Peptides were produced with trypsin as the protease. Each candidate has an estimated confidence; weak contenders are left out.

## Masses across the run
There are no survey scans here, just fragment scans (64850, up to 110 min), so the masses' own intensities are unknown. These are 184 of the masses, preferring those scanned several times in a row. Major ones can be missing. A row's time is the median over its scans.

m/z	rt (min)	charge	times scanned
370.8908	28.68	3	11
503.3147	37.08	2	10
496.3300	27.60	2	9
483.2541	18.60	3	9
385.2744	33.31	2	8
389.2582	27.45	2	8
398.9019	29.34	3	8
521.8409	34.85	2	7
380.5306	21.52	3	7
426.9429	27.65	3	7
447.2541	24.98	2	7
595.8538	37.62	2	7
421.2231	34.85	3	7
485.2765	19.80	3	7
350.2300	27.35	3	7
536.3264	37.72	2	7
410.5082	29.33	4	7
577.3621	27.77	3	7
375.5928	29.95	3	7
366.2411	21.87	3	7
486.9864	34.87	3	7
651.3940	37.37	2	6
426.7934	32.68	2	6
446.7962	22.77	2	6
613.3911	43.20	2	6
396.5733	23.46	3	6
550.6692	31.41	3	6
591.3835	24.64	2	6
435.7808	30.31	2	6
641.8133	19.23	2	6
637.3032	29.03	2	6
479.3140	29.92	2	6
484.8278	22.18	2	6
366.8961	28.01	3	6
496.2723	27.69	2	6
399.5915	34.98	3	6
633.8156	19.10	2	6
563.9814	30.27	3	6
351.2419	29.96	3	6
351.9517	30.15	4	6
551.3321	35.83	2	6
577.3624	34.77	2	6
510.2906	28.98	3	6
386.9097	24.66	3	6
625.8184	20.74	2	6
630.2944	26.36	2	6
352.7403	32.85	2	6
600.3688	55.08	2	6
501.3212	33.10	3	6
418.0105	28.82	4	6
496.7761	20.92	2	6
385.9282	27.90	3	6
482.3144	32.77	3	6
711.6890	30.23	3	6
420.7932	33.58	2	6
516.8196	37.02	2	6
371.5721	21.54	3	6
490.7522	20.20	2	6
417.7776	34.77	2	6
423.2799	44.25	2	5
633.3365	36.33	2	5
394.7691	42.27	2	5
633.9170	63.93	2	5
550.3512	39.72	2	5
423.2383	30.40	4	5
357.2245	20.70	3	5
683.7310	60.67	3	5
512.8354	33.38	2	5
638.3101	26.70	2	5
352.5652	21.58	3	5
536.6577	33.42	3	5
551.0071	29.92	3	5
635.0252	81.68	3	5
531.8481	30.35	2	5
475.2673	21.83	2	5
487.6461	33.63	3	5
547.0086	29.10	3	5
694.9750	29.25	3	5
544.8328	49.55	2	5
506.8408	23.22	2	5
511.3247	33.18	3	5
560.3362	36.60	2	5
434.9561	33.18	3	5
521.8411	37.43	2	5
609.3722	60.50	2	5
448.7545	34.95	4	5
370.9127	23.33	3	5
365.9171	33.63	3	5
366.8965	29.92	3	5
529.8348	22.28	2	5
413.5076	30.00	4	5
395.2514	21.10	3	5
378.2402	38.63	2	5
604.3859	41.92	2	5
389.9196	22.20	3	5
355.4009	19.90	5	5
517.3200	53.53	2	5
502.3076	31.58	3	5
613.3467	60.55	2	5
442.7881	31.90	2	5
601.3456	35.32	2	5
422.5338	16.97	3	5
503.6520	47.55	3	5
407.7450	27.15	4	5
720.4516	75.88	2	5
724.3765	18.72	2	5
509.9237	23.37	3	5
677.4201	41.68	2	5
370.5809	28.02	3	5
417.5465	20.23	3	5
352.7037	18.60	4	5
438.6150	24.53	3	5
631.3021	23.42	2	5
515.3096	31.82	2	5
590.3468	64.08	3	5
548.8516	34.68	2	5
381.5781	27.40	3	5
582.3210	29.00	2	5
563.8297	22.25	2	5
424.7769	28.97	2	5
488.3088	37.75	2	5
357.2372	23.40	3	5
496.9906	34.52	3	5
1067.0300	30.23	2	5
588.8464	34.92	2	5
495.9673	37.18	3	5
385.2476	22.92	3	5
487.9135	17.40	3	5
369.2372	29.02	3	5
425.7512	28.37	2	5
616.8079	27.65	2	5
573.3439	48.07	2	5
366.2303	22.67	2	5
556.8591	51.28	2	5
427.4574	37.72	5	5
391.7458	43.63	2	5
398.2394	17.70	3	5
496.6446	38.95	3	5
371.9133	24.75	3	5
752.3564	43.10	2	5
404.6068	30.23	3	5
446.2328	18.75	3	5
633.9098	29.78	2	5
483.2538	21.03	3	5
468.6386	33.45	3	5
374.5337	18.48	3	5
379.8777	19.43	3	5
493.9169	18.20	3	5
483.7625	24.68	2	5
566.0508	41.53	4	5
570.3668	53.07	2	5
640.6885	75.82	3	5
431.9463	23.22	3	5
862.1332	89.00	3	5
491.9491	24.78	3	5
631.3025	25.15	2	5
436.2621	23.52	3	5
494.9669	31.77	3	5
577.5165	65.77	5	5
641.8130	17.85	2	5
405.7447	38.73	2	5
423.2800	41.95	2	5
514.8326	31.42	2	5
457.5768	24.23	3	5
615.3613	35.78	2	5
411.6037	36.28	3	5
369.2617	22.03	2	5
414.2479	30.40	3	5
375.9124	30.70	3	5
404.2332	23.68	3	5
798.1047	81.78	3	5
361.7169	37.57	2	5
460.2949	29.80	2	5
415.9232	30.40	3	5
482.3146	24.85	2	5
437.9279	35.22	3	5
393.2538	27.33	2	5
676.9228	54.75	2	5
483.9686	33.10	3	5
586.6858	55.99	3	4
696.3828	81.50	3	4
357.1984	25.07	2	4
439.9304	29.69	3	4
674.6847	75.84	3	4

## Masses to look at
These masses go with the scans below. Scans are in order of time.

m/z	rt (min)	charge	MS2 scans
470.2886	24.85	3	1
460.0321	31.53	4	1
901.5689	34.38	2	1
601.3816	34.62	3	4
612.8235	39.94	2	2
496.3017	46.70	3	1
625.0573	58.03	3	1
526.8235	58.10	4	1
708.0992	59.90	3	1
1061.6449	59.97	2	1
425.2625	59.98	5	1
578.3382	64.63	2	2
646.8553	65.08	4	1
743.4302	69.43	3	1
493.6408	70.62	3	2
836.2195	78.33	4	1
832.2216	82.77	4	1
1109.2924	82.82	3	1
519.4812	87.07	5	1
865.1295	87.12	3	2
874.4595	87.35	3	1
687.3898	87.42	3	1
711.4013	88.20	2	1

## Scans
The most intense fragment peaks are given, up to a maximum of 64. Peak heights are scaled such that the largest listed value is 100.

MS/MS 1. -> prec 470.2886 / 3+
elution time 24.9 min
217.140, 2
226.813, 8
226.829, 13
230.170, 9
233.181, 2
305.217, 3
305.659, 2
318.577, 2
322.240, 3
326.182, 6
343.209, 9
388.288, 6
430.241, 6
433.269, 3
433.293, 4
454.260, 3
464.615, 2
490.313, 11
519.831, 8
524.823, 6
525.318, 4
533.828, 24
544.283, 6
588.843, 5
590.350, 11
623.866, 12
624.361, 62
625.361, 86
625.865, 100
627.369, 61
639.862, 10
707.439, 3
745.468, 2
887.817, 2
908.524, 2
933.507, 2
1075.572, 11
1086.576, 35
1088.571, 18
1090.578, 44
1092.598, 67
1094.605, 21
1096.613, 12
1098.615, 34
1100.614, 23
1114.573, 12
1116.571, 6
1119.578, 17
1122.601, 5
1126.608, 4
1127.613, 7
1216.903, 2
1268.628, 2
Annotated peaks:
343.209,y3 +PAR
430.241,y4 +S
544.283,y5 +N
433.269,b1 +[TMTpro]-Q
433.293,b2^2 +K[TMTpro]
490.313,b3^2 +N
533.828,b4^2 +S
326.182,y3-NH3
524.823,b4-H2O^2
525.318,b4-NH3^2
464.615,p-NH3^3
305.217,whole tag
Top hit: [TMTpro]-QK[TMTpro]NSPAR
Posterior probability: 0.90

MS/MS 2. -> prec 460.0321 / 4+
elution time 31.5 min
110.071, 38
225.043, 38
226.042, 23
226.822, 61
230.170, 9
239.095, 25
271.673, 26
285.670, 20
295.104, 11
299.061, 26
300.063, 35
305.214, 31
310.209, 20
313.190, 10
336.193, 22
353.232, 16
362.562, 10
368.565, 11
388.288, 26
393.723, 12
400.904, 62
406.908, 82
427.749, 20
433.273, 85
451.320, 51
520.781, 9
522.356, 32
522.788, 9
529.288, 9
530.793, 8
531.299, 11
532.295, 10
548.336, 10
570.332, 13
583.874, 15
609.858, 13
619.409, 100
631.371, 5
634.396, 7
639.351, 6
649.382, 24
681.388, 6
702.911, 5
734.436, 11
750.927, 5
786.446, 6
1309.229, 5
Annotated peaks:
451.320,y1 +K[TMTpro]
522.356,y2 +A
619.409,y3 +P
310.209,y3^2
734.436,y4 +D
583.874,y5^2 +K[TMTpro]
634.396,y6^2 +T
433.273,b1 +[TMTpro]-Q
570.332,b2 +H
285.670,b2^2
336.193,b3^2 +T
368.565,b4^3 +K[TMTpro]
609.858,b5^2 +D
406.908,b5^3
649.382,b6-H2O^2
548.336,int. K[TMTpro]D
786.446,int. HTK[TMTpro]D
110.071,H immonium
305.214,whole tag
Top hit: [TMTpro]-QHTK[TMTpro]DPAK[TMTpro]
Posterior probability: 0.99

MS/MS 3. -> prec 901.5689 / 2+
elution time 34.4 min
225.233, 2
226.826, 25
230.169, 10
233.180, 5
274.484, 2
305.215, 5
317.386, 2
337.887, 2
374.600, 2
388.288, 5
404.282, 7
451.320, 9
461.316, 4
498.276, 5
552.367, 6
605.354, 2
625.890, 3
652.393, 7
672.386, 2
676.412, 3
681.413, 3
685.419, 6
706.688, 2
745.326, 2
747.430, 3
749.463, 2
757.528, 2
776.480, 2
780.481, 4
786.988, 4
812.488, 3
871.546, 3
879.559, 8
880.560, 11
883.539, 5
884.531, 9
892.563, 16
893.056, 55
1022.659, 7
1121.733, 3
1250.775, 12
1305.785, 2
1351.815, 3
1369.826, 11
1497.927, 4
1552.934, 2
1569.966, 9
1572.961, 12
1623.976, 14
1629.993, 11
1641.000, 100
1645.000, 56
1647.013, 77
Annotated peaks:
451.320,y1 +K[TMTpro]
552.367,y2 +T
681.413,y3 +E
780.481,y4 +V
461.316,b1 +[TMTpro]-R
1022.659,b3 +K[TMTpro]E
1121.733,b4 +V
1250.775,b5 +E
625.890,b5^2
1351.815,b6 +T
676.412,b6^2
892.563,p-H2O^2
893.056,p-NH3^2
305.215,whole tag
Top hit: [TMTpro]-RK[TMTpro]EVETK[TMTpro]
Posterior probability: 0.98

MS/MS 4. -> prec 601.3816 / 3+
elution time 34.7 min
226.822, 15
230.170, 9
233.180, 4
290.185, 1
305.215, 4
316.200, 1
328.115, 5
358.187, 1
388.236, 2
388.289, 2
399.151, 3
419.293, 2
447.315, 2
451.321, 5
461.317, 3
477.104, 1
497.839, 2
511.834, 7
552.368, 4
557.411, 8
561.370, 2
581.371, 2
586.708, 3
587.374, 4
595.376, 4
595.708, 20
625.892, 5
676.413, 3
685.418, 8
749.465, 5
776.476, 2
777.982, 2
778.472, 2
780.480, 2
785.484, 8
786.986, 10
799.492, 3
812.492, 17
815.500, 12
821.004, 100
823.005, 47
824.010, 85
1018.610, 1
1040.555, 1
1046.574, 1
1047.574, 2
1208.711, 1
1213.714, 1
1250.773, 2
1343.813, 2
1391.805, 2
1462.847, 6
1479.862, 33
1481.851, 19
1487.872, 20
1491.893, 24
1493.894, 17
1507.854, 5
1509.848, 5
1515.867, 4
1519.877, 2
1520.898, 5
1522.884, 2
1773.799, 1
Same neutral mass as scan 3, in a different charge state and at about the same time. Shared peaks include scan 3's b1, b5, b5^2, b6^2, y1, y2 and y4.
Annotated peaks:
451.321,y1 +K[TMTpro]
552.368,y2 +T
780.480,y4 +VE
461.317,b1 +[TMTpro]-R
447.315,b2^2 +K[TMTpro]
511.834,b3^2 +E
561.370,b4^2 +V
1250.773,b5 +E
625.892,b5^2
676.413,b6^2 +T
595.376,p-H2O^3
595.708,p-NH3^3
305.215,whole tag
Top hit: [TMTpro]-RK[TMTpro]EVETK[TMTpro]
Posterior probability: 0.90

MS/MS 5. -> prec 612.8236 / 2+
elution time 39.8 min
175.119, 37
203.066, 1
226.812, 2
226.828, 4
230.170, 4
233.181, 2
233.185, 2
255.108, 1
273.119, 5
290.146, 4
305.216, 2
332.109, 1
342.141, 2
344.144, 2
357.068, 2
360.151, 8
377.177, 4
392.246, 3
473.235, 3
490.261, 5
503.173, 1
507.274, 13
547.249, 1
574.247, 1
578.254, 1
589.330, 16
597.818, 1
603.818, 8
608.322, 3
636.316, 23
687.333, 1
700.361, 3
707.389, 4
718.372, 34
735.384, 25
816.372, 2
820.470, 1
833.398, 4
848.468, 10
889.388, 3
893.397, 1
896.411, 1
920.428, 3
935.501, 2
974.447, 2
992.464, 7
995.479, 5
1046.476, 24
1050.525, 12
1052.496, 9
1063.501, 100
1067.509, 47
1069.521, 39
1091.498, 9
Annotated peaks:
175.119,y1 +R
290.146,y2 +D
377.177,y3 +S
490.261,y4 +L
589.330,y5 +V
718.372,y6 +E
833.398,y7 +D
392.246,b1 +[TMTpro]-S
507.274,b2 +D
636.316,b3 +E
735.384,b4 +V
848.468,b5 +L
935.501,b6 +S
1050.525,b7 +D
273.119,y2-NH3
360.151,y3-NH3
473.235,y4-NH3
700.361,y6-H2O
816.372,y7-NH3
608.322,a3
707.389,a4
820.470,a5
603.818,p-H2O^2
203.066,int. SD
344.144,int. DEV
305.216,whole tag
Top hit: [TMTpro]-SDEVLSDR
Posterior probability: 0.99

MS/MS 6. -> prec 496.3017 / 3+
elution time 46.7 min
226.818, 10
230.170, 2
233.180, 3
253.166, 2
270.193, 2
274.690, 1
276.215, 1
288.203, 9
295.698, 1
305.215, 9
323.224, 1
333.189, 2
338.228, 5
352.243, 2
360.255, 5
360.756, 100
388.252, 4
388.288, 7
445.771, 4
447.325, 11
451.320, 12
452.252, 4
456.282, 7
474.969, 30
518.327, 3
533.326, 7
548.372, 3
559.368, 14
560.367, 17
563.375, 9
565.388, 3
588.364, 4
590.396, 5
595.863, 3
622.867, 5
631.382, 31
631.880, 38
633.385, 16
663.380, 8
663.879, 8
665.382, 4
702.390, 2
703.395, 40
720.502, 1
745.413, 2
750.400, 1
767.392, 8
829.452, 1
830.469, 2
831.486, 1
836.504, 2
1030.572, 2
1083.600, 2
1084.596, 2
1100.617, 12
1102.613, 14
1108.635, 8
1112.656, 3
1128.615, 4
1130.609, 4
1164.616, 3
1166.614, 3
Annotated peaks:
451.320,y1 +K[TMTpro]
720.502,y3 +IR
360.756,y3^2
518.327,y6^2 +ISD
452.252,b1 +[TMTpro]-M[Oxidation]
767.392,b4 +ISD
590.396,y2-NH3
295.698,y2-NH3^2
352.243,y3-NH3^2
588.364,b3-CH4SO
703.395,b4-CH4SO
474.969,p-CH4SO^3
305.215,whole tag
Top hit: [TMTpro]-M[Oxidation]ISDIRK[TMTpro]
Posterior probability: 0.60

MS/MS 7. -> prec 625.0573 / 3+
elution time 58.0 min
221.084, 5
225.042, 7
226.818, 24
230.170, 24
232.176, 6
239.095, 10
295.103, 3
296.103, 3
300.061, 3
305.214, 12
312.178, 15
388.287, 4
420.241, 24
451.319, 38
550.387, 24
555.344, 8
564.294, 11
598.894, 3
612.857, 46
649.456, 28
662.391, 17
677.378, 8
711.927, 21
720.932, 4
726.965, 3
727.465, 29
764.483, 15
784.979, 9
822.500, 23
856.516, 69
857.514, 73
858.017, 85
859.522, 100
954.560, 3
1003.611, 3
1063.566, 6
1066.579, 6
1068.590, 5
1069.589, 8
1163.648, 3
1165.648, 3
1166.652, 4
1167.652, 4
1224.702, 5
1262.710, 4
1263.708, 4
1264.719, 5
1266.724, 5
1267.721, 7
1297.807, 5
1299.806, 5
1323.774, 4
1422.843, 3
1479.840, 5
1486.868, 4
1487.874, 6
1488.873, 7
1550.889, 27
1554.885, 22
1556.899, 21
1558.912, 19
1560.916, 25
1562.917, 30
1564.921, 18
Annotated peaks:
451.319,y1 +K[TMTpro]
550.387,y2 +V
649.456,y3 +V
764.483,y4 +D
598.894,y5^2 +K[TMTpro]
727.465,y8^2 +GSL
420.241,b1 +[TMTpro]-D
564.294,b3 +GS
677.378,b4 +L
555.344,b5^2 +K[TMTpro]
1224.702,b6 +D
612.857,b6^2
1323.774,b7 +V
662.391,b7^2
1422.843,b8 +V
711.927,b8^2
305.214,whole tag
Top hit: [TMTpro]-DGSLK[TMTpro]DVVK[TMTpro]
Posterior probability: 0.99

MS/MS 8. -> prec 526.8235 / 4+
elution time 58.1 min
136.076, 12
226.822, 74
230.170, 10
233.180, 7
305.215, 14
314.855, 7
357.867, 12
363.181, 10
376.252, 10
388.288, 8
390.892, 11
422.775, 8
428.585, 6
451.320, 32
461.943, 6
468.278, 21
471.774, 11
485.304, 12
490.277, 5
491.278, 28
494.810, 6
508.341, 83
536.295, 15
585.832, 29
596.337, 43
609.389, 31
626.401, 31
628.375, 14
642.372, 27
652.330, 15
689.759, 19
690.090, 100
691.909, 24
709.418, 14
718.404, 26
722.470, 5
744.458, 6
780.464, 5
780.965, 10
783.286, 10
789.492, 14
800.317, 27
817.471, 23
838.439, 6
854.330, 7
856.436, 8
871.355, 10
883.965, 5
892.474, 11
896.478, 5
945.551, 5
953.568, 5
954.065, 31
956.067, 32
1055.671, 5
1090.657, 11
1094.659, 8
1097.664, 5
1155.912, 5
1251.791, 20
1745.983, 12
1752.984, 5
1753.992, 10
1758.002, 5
Annotated peaks:
451.320,y1 +K[TMTpro]
508.341,y2 +G
609.389,y3 +T
722.470,y4 +L
471.774,b5^2
314.855,b5^3
536.295,b6^2 +E
357.867,b6^3
585.832,b7^2 +V
390.892,b7^3
642.372,b8^2 +I
428.585,b8^3
691.909,b9^2 +V
305.215,whole tag
Top hit: [TMTpro]-IRRD[Dehydrated]DEVIVLTGK[TMTpro]
Posterior probability: 0.45
Could also be: [TMTpro]-IRRDD[Dehydrated]EVIVLTGK[TMTpro], 0.45
The fragments leave the site open.

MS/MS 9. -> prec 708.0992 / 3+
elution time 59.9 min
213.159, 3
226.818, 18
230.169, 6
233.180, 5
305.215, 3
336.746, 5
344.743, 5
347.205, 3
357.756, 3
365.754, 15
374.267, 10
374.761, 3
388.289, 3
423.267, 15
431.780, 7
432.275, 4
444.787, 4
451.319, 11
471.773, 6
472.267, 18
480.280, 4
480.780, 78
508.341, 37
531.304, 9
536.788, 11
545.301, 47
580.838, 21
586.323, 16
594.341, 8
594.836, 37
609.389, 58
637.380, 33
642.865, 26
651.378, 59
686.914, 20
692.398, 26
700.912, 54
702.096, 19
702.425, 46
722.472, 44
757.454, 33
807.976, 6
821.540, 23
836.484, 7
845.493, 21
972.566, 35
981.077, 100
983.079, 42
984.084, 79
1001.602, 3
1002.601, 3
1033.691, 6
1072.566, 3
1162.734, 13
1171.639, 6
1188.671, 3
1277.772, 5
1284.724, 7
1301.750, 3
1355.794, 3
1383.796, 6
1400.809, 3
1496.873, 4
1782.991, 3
Annotated peaks:
451.319,y1 +K[TMTpro]
508.341,y2 +G
609.389,y3 +T
722.472,y4 +L
821.540,y5 +V
1033.691,y7 +VI
1162.734,y8 +E
1277.772,y9 +D
365.754,b3^2 +[TMTpro]-IRR
423.267,b4^2 +D
480.780,b5^2 +D
545.301,b6^2 +E
1188.671,b7 +V
594.836,b7^2
1301.750,b8 +I
651.378,b8^2
1400.809,b9 +V
700.912,b9^2
757.454,b10^2 +L
807.976,b11^2 +T
836.484,b12^2 +G
471.773,b5-H2O^2
472.267,b5-NH3^2
1072.566,b6-NH3
536.788,b6-NH3^2
1171.639,b7-NH3
586.323,b7-NH3^2
1284.724,b8-NH3
642.865,b8-NH3^2
1383.796,b9-NH3
692.398,b9-NH3^2
1496.873,b10-NH3
702.096,p-H2O^3
702.425,p-NH3^3
213.159,int. VI
305.215,whole tag
Top hit: [TMTpro]-IRRDDEVIVLTGK[TMTpro]
Posterior probability: 0.99

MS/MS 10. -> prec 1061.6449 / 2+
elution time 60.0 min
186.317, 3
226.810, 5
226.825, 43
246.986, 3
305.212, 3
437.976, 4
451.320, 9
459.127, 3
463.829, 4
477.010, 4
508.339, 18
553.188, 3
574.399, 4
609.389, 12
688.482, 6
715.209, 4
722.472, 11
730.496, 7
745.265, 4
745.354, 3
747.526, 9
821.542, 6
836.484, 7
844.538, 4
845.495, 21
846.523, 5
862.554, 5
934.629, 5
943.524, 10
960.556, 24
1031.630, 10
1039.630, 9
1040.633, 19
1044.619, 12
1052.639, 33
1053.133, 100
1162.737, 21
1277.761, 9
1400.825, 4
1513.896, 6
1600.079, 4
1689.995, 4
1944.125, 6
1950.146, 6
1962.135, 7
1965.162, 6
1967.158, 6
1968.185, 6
Same neutral mass as scan 9, at another charge and at about the same time. The peaks in common include that scan's b12^2, y1, y2, y3, y4, y5, y8 and y9.
Annotated peaks:
451.320,y1 +K[TMTpro]
508.339,y2 +G
609.389,y3 +T
722.472,y4 +L
821.542,y5 +V
934.629,y6 +I
1162.737,y8 +EV
1277.761,y9 +D
574.399,b2 +[TMTpro]-IR
730.496,b3 +R
960.556,b5 +DD
1400.825,b9
1513.896,b10 +L
836.484,b12^2 +TG
943.524,b5-NH3
1052.639,p-H2O^2
1053.133,p-NH3^2
305.212,whole tag
Top hit: [TMTpro]-IRRDDEVIVLTGK[TMTpro]
Posterior probability: 0.99

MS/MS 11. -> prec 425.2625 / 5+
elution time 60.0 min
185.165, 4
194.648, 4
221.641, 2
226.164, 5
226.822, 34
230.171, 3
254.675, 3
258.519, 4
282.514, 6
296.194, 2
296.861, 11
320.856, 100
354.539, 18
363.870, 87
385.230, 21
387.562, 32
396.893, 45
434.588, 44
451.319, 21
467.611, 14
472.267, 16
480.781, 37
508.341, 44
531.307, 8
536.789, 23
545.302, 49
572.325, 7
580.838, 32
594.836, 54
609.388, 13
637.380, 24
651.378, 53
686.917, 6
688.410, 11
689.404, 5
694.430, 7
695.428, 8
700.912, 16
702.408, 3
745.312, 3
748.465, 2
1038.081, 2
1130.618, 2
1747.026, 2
Same neutral mass as scan 9, at another charge and at about the same time. The peaks in common include that scan's b5^2, b6^2, b7^2, b8^2, b9^2, y1, y2 and y3.
Annotated peaks:
451.319,y1 +K[TMTpro]
226.164,y1^2
508.341,y2 +G
254.675,y2^2
609.388,y3 +T
282.514,b4^3
480.781,b5^2 +D
320.856,b5^3
545.302,b6^2 +E
363.870,b6^3
594.836,b7^2 +V
396.893,b7^3
651.378,b8^2 +I
434.588,b8^3
700.912,b9^2 +V
467.611,b9^3
296.194,y3-H2O^2
472.267,b5-NH3^2
536.789,b6-NH3^2
Top hit: [TMTpro]-IRRDDEVIVLTGK[TMTpro]
Posterior probability: 0.99

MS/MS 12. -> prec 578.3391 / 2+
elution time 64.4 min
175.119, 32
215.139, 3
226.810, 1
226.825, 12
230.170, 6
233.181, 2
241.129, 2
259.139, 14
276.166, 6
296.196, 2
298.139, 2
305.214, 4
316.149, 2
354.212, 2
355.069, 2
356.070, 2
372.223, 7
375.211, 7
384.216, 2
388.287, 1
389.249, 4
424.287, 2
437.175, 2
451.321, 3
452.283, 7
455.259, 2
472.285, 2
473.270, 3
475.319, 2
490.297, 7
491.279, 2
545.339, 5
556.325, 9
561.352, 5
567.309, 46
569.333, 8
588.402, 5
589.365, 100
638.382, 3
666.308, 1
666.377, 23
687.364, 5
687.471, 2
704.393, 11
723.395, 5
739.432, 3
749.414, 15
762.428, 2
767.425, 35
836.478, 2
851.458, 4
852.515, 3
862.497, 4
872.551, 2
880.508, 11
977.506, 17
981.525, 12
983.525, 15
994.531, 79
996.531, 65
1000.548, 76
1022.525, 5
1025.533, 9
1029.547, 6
Annotated peaks:
175.119,y1 +R
276.166,y2 +T
389.249,y3 +L
490.297,y4 +T
589.365,y5 +V
704.393,y6 +D
452.283,b1 +[TMTpro]-F
567.309,b2 +D
666.377,b3 +V
767.425,b4 +T
880.508,b5 +L
259.139,y2-NH3
372.223,y3-NH3
472.285,y4-H2O
473.270,y4-NH3
687.364,y6-NH3
749.414,b4-H2O
862.497,b5-H2O
424.287,a1
638.382,a3
739.432,a4
852.515,a5
569.333,p-H2O^2
215.139,int. TL
298.139,int. DVT-H2O
316.149,int. DVT
305.214,whole tag
Top hit: [TMTpro]-FDVTLTR
Posterior probability: 0.99

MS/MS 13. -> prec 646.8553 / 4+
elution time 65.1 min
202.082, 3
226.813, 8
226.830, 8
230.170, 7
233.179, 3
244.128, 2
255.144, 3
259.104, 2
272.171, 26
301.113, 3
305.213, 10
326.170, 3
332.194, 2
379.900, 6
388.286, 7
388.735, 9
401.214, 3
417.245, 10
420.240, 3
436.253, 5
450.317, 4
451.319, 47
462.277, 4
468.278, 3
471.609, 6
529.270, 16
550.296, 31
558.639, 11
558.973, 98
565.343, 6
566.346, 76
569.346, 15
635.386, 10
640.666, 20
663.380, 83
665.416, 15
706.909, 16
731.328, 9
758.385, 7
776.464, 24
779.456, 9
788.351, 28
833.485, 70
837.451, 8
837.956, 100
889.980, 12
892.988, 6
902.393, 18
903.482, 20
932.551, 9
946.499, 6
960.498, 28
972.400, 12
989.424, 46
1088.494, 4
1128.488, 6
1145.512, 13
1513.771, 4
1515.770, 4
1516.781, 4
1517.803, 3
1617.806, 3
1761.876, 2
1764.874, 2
Annotated peaks:
451.319,y1 +K[TMTpro]
566.346,y2 +D
665.416,y3 +V
779.456,y4 +N
569.346,b4^2
379.900,b4^3
706.909,b7^2 +GAF
471.609,b7^3
837.956,b9^2 +FD
558.973,b9^3
903.482,b10^2 +M
960.498,b11^2 +N
640.666,b11^3
305.213,whole tag
Top hit: [TMTpro]-K[TMTpro]REDGAFFDMNVDK[TMTpro]
Posterior probability: 0.99

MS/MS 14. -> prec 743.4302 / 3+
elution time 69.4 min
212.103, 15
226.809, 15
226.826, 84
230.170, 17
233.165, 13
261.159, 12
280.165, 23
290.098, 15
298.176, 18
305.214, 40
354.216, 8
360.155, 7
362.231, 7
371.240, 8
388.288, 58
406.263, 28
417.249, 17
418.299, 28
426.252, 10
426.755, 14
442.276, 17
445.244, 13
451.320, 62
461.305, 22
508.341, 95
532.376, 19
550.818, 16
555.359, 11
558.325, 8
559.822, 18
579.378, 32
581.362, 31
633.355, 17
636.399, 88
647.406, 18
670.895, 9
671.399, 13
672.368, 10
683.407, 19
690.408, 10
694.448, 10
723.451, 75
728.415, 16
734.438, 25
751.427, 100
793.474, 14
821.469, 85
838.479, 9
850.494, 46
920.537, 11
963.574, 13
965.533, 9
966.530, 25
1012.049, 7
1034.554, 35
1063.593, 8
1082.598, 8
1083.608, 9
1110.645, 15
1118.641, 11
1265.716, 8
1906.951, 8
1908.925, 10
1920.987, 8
Annotated peaks:
451.320,y1 +K[TMTpro]
508.341,y2 +G
579.378,y3 +A
636.399,y4 +G
751.427,y5 +D
850.494,y6 +V
963.574,y7 +L
1110.645,y8 +F
290.098,b3 +SSD
821.469,b5 +VK[TMTpro]
1118.641,b8 +PTV
559.822,b8^2
1265.716,b9 +F
633.355,b9^2
550.818,b8-H2O^2
793.474,a5
233.165,int. FL-CO
261.159,int. FL
280.165,int. PTV-H2O
298.176,int. PTV
445.244,int. PTVF
532.376,int. VK[TMTpro]
558.325,int. PTVFL
647.406,int. DVK[TMTpro]
734.438,int. SDVK[TMTpro]
305.214,whole tag
Top hit: SSDVK[TMTpro]PTVFLVDGAGK[TMTpro]
Posterior probability: 0.99

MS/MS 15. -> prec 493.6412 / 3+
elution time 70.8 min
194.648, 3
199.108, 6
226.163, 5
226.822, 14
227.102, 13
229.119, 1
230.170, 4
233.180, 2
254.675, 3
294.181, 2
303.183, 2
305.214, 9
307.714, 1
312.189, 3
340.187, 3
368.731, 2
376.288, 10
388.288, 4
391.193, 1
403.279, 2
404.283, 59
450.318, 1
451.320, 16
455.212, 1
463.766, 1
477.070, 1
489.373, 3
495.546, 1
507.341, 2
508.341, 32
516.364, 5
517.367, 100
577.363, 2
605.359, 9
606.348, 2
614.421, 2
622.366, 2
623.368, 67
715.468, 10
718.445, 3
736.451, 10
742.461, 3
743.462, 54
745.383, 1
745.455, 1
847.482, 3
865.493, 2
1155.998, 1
Annotated peaks:
451.320,y1 +K[TMTpro]
226.163,y1^2
508.341,y2 +G
254.675,y2^2
623.368,y3 +N[Deamidated]
312.189,y3^2
736.451,y4 +L
368.731,y4^2
865.493,y5 +E
404.283,b1 +[TMTpro]-V
517.367,b2 +L
614.421,b3 +P
743.462,b4 +E
605.359,y3-H2O
606.348,y3-NH3
718.445,y4-H2O
847.482,y5-H2O
376.288,a1
489.373,a2
715.468,a4
199.108,int. PE-CO
227.102,int. PE
229.119,int. LN[Deamidated]
340.187,int. LPE
455.212,int. PELN[Deamidated]
305.214,whole tag
Top hit: [TMTpro]-VLPELN[Deamidated]GK[TMTpro]
Posterior probability: 0.98

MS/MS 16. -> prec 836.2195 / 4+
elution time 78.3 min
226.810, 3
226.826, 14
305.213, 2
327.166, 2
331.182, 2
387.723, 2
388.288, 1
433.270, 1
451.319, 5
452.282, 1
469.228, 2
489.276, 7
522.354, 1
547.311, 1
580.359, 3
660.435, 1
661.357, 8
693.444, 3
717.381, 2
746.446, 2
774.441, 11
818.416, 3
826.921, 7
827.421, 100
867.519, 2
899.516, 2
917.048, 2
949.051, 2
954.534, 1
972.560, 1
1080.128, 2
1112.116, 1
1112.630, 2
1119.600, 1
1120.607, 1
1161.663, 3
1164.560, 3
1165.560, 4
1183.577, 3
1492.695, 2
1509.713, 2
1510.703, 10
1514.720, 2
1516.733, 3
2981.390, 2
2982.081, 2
Annotated peaks:
451.319,y1 +K[TMTpro]
580.359,y2 +E
693.444,y3 +L
1161.663,y7
899.516,y10^2 +GM[Oxidation]K[TMTpro]
949.051,y11^2 +V
1112.116,y14^2 +PTQ
433.270,b1 +[TMTpro]-Q
547.311,b2 +N
661.357,b3 +N
774.441,b4 +I
1119.600,b7 +PTF
867.519,y10-CH4SO^2
917.048,y11-CH4SO^2
1080.128,y14-CH4SO^2
954.534,b6-H2O
746.446,a4
305.213,whole tag
1120.607,b7+i
Top hit: [TMTpro]-QNNIPTFPTQVGM[Oxidation]K[TMTpro]PEEILEK[TMTpro]
Posterior probability: 0.99

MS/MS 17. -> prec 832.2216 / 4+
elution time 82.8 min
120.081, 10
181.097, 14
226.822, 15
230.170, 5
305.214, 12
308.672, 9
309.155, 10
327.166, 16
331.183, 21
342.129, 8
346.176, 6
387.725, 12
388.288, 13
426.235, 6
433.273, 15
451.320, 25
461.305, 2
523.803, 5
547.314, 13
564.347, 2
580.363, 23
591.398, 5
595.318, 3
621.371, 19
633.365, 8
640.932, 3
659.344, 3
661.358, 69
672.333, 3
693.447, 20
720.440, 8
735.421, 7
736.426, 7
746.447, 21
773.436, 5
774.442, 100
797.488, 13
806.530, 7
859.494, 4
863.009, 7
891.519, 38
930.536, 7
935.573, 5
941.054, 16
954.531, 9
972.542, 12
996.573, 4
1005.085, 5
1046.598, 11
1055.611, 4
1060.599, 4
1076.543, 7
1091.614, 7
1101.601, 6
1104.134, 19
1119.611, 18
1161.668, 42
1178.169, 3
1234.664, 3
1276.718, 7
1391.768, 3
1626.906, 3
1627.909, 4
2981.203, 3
Against scan 16, this peptide measures about 15.99 Da lighter. Shared peaks include that scan's b2, b3, b4, b7, y1, y2, y3 and y7. Shifted by that mass, divided by the ion's charge: scan 16's y10^2 to 891.519, y11^2 to 941.054, y14^2 to 1104.134.
Annotated peaks:
451.320,y1 +K[TMTpro]
580.363,y2 +E
693.447,y3 +L
806.530,y4 +I
935.573,y5 +E
1161.668,y7 +PE
797.488,y8^2 +K[TMTpro]
863.009,y9^2 +M
891.519,y10^2 +G
941.054,y11^2 +V
1005.085,y12^2 +Q
1055.611,y13^2 +T
1104.134,y14^2 +P
736.426,y14^3
1276.718,y17^2 +PTF
433.273,b1 +[TMTpro]-Q
547.314,b2 +N
661.358,b3 +N
774.442,b4 +I
972.542,b6 +PT
1119.611,b7 +F
1046.598,y6-H2O
523.803,y6-H2O^2
996.573,y12-NH3^2
954.531,b6-H2O
1101.601,b7-H2O
633.365,a3
746.447,a4
1091.614,a7
309.155,int. PTQ-H2O
327.166,int. PTQ
346.176,int. PTF
426.235,int. NIPT
564.347,int. MK[TMTpro]
621.371,int. GMK[TMTpro]
672.333,int. PTFPTQ
720.440,int. VGMK[TMTpro]
120.081,F immonium
305.214,whole tag
Top hit: [TMTpro]-QNNIPTFPTQVGMK[TMTpro]PEEILEK[TMTpro]
Posterior probability: 0.99

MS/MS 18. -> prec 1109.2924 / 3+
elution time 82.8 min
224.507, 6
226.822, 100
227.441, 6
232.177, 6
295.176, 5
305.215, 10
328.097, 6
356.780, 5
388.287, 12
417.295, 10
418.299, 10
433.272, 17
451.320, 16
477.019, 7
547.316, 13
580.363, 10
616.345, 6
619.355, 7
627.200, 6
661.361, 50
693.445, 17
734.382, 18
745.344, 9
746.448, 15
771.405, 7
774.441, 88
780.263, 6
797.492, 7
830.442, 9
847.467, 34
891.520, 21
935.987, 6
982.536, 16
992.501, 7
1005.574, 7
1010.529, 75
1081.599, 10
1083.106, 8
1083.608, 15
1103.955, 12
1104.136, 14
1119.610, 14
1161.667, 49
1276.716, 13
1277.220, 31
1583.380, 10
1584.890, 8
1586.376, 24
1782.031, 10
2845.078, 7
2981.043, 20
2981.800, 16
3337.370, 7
Same neutral mass as scan 17, at another charge and at about the same time. The peaks in common include that scan's y1, y2, y3, y7, y8^2, y10^2, y14^2 and y17^2.
Annotated peaks:
451.320,y1 +K[TMTpro]
580.363,y2 +E
693.445,y3 +L
1161.667,y7
797.492,y8^2 +K[TMTpro]
1782.031,y10 +GM
891.520,y10^2
1104.136,y14^2
1276.716,y17^2 +PTF
433.272,b1 +[TMTpro]-Q
547.316,b2 +N
661.361,b3 +N
774.441,b4 +I
1119.610,b7 +PTF
1083.106,b14^2
746.448,a4
305.215,whole tag
1083.608,b14^2+i
1277.220,y17^2+i
Top hit: [TMTpro]-QNNIPTFPTQVGMK[TMTpro]PEEILEK[TMTpro]
Posterior probability: 0.99

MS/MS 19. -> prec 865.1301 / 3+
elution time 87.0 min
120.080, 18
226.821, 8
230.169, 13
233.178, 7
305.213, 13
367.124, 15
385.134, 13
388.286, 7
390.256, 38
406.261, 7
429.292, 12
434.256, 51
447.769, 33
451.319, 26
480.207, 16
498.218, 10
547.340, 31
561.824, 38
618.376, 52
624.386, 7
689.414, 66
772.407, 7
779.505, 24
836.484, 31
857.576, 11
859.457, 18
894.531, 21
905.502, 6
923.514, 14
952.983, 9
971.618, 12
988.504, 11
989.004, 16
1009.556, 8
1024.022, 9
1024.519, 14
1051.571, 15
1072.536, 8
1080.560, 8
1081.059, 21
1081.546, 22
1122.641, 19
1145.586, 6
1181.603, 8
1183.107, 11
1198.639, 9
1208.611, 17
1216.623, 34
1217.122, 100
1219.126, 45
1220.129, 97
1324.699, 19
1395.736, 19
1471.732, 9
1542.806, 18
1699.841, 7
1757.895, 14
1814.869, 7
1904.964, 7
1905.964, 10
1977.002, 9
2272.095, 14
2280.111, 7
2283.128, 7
Annotated peaks:
451.319,y1 +K[TMTpro]
779.505,y4 +ATR
390.256,y4^2
894.531,y5 +D
447.769,y5^2
1009.556,y6 +D
1122.641,y7 +L
561.824,y7^2
1324.699,y9 +SD
1395.736,y10 +A
1542.806,y11 +F
1757.895,y13 +SQ
1904.964,y14 +F
952.983,y14^2
988.504,y15^2 +A
1024.022,y16^2 +A
1080.560,y17^2 +L
434.256,b1 +[TMTpro]-E
547.340,b2 +L
618.376,b3 +A
689.414,b4 +A
836.484,b5 +F
923.514,b6 +S
1051.571,b7 +Q
1198.639,b8 +F
1471.732,b11 +ASD
1699.841,b13 +LD
1814.869,b14 +D
905.502,b6-H2O
1181.603,b8-NH3
406.261,a1
859.457,p-NH3^3
120.080,F immonium
305.213,whole tag
989.004,y15^2+i
1024.519,y16^2+i
1081.059,y17^2+i
1905.964,y14+i
Top hit: [TMTpro]-ELAAFSQFASDLDDATRK[TMTpro]
Posterior probability: 0.99

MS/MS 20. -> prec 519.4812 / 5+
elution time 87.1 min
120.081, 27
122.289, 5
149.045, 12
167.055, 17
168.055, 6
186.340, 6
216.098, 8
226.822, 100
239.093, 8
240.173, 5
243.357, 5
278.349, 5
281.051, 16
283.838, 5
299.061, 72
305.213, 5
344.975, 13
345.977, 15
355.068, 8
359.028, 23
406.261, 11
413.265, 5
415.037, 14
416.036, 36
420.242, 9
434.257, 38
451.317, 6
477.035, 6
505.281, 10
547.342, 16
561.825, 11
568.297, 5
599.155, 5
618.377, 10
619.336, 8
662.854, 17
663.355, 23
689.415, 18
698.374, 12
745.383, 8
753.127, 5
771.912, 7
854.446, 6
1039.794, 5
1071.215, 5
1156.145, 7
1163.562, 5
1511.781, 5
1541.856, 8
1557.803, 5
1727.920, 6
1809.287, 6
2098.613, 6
Same neutral mass as scan 19, at another charge and at about the same time. Shared peaks include that scan's b1, b2, b3, b4, y1 and y7^2.
Annotated peaks:
451.317,y1 +K[TMTpro]
505.281,y6^2
561.825,y7^2 +L
619.336,y8^2 +D
662.854,y9^2 +S
698.374,y10^2 +A
771.912,y11^2 +F
434.257,b1 +[TMTpro]-E
547.342,b2 +L
618.377,b3 +A
689.415,b4 +A
406.261,a1
120.081,F immonium
305.213,whole tag
663.355,y9^2+i
Top hit: [TMTpro]-ELAAFSQFASDLDDATRK[TMTpro]
Posterior probability: 0.99

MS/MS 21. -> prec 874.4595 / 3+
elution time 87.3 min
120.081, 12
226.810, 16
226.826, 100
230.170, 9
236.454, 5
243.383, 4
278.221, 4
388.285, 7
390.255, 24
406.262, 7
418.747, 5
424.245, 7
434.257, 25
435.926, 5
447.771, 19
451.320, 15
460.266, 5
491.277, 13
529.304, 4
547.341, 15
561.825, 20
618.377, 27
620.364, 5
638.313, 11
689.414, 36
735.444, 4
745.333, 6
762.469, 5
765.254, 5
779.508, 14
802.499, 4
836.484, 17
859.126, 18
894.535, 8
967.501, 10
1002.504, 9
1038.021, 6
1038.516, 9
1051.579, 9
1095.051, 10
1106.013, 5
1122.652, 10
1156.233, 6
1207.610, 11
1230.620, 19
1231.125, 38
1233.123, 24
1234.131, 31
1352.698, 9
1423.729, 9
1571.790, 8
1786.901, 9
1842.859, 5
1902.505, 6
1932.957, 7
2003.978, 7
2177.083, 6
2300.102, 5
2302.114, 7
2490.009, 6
Against scan 20, this peptide measures about 27.99 Da heavier. The peaks in common include that scan's b1, b2, b3, b4, y1 and y7^2.
Annotated peaks:
451.320,y1 +K[TMTpro]
779.508,y4 +ATR
390.255,y4^2
894.535,y5 +D
447.771,y5^2
1122.652,y7 +LD
561.825,y7^2
1352.698,y9 +S[Formyl]D
1423.729,y10 +A
1932.957,y14
2003.978,y15 +A
1002.504,y15^2
1038.021,y16^2 +A
434.257,b1 +[TMTpro]-E
547.341,b2 +L
618.377,b3 +A
689.414,b4 +A
836.484,b5 +F
1051.579,b7 +SQ
1842.859,b14
762.469,y4-NH3
406.262,a1
120.081,F immonium
1038.516,y16^2+i
Top hit: [TMTpro]-ELAAFSQFAS[Formyl]DLDDATRK[TMTpro]
Posterior probability: 0.85

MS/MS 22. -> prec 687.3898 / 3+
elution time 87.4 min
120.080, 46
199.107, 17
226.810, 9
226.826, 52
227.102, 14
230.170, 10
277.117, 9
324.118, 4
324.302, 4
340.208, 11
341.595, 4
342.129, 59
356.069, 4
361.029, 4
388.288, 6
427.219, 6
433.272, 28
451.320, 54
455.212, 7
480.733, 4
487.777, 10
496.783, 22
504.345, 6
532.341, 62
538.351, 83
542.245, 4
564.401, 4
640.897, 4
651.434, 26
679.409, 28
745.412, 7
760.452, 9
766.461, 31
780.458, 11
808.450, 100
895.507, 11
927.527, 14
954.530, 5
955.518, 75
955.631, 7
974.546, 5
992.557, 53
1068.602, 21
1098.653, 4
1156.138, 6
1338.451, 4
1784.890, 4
Annotated peaks:
451.320,y1 +K[TMTpro]
538.351,y2 +S
651.434,y3 +L
766.461,y4 +D
895.507,y5 +E
992.557,y6 +P
496.783,y6^2
433.272,b1 +[TMTpro]-Q
532.341,b2 +V
679.409,b3 +F
808.450,b4 +E
955.518,b5 +F
1068.602,b6 +L
974.546,y6-H2O
487.777,y6-H2O^2
504.345,a2
780.458,a4
927.527,a5
199.107,int. PE-CO
227.102,int. PE
277.117,int. FE
324.118,int. PED-H2O
342.129,int. PED
455.212,int. LPED
542.245,int. PEDLS
120.080,F immonium
Top hit: [TMTpro]-QVFEFLPEDLSK[TMTpro]
Posterior probability: 0.99

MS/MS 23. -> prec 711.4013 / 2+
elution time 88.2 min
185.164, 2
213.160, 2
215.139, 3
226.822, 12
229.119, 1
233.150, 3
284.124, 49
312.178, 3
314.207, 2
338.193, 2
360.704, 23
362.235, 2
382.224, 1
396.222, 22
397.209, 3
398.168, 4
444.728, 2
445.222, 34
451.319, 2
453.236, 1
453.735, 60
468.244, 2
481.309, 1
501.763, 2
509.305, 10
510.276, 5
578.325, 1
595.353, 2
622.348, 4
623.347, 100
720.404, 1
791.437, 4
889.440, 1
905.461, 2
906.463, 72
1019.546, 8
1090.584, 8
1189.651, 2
Annotated peaks:
233.150,y2 +LT
362.235,b1 +[TMTpro]-G
509.305,b2 +F
623.347,b3 +N
720.404,b4 +P
791.437,b5 +A
906.463,b6 +D
1019.546,b7 +L
1090.584,b8 +A
1189.651,b9 +V
215.139,y2-H2O
314.207,y3-H2O
889.440,b6-NH3
481.309,a2
595.353,a3
185.164,int. VL-CO
213.160,int. VL
229.119,int. DL
284.124,int. PAD
397.209,int. PADL
398.168,int. NPAD
468.244,int. PADLA
Top hit: [TMTpro]-GFNPADLAVLT
Posterior probability: 0.99

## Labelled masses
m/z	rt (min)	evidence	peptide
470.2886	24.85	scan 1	[TMTpro]-QK[TMTpro]NSPAR
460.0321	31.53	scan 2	[TMTpro]-QHTK[TMTpro]DPAK[TMTpro]
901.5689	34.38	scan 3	[TMTpro]-RK[TMTpro]EVETK[TMTpro]
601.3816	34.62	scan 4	[TMTpro]-RK[TMTpro]EVETK[TMTpro]
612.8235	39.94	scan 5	[TMTpro]-SDEVLSDR
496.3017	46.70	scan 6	[TMTpro]-M[Oxidation]ISDIRK[TMTpro] (uncertain)
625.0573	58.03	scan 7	[TMTpro]-DGSLK[TMTpro]DVVK[TMTpro]
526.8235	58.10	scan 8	[TMTpro]-IRRD[Dehydrated]DEVIVLTGK[TMTpro] (site uncertain)
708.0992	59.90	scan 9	[TMTpro]-IRRDDEVIVLTGK[TMTpro]
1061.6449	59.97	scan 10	[TMTpro]-IRRDDEVIVLTGK[TMTpro]
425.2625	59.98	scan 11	[TMTpro]-IRRDDEVIVLTGK[TMTpro]
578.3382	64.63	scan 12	[TMTpro]-FDVTLTR
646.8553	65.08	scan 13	[TMTpro]-K[TMTpro]REDGAFFDMNVDK[TMTpro]
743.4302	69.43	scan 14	SSDVK[TMTpro]PTVFLVDGAGK[TMTpro]
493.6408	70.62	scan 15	[TMTpro]-VLPELN[Deamidated]GK[TMTpro]
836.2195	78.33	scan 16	[TMTpro]-QNNIPTFPTQVGM[Oxidation]K[TMTpro]PEEILEK[TMTpro]
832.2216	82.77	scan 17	[TMTpro]-QNNIPTFPTQVGMK[TMTpro]PEEILEK[TMTpro]
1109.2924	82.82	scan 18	[TMTpro]-QNNIPTFPTQVGMK[TMTpro]PEEILEK[TMTpro]
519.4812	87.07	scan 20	[TMTpro]-ELAAFSQFASDLDDATRK[TMTpro]
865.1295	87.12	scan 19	[TMTpro]-ELAAFSQFASDLDDATRK[TMTpro]
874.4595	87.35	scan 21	[TMTpro]-ELAAFSQFAS[Formyl]DLDDATRK[TMTpro]
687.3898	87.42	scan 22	[TMTpro]-QVFEFLPEDLSK[TMTpro]
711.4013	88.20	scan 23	[TMTpro]-GFNPADLAVLT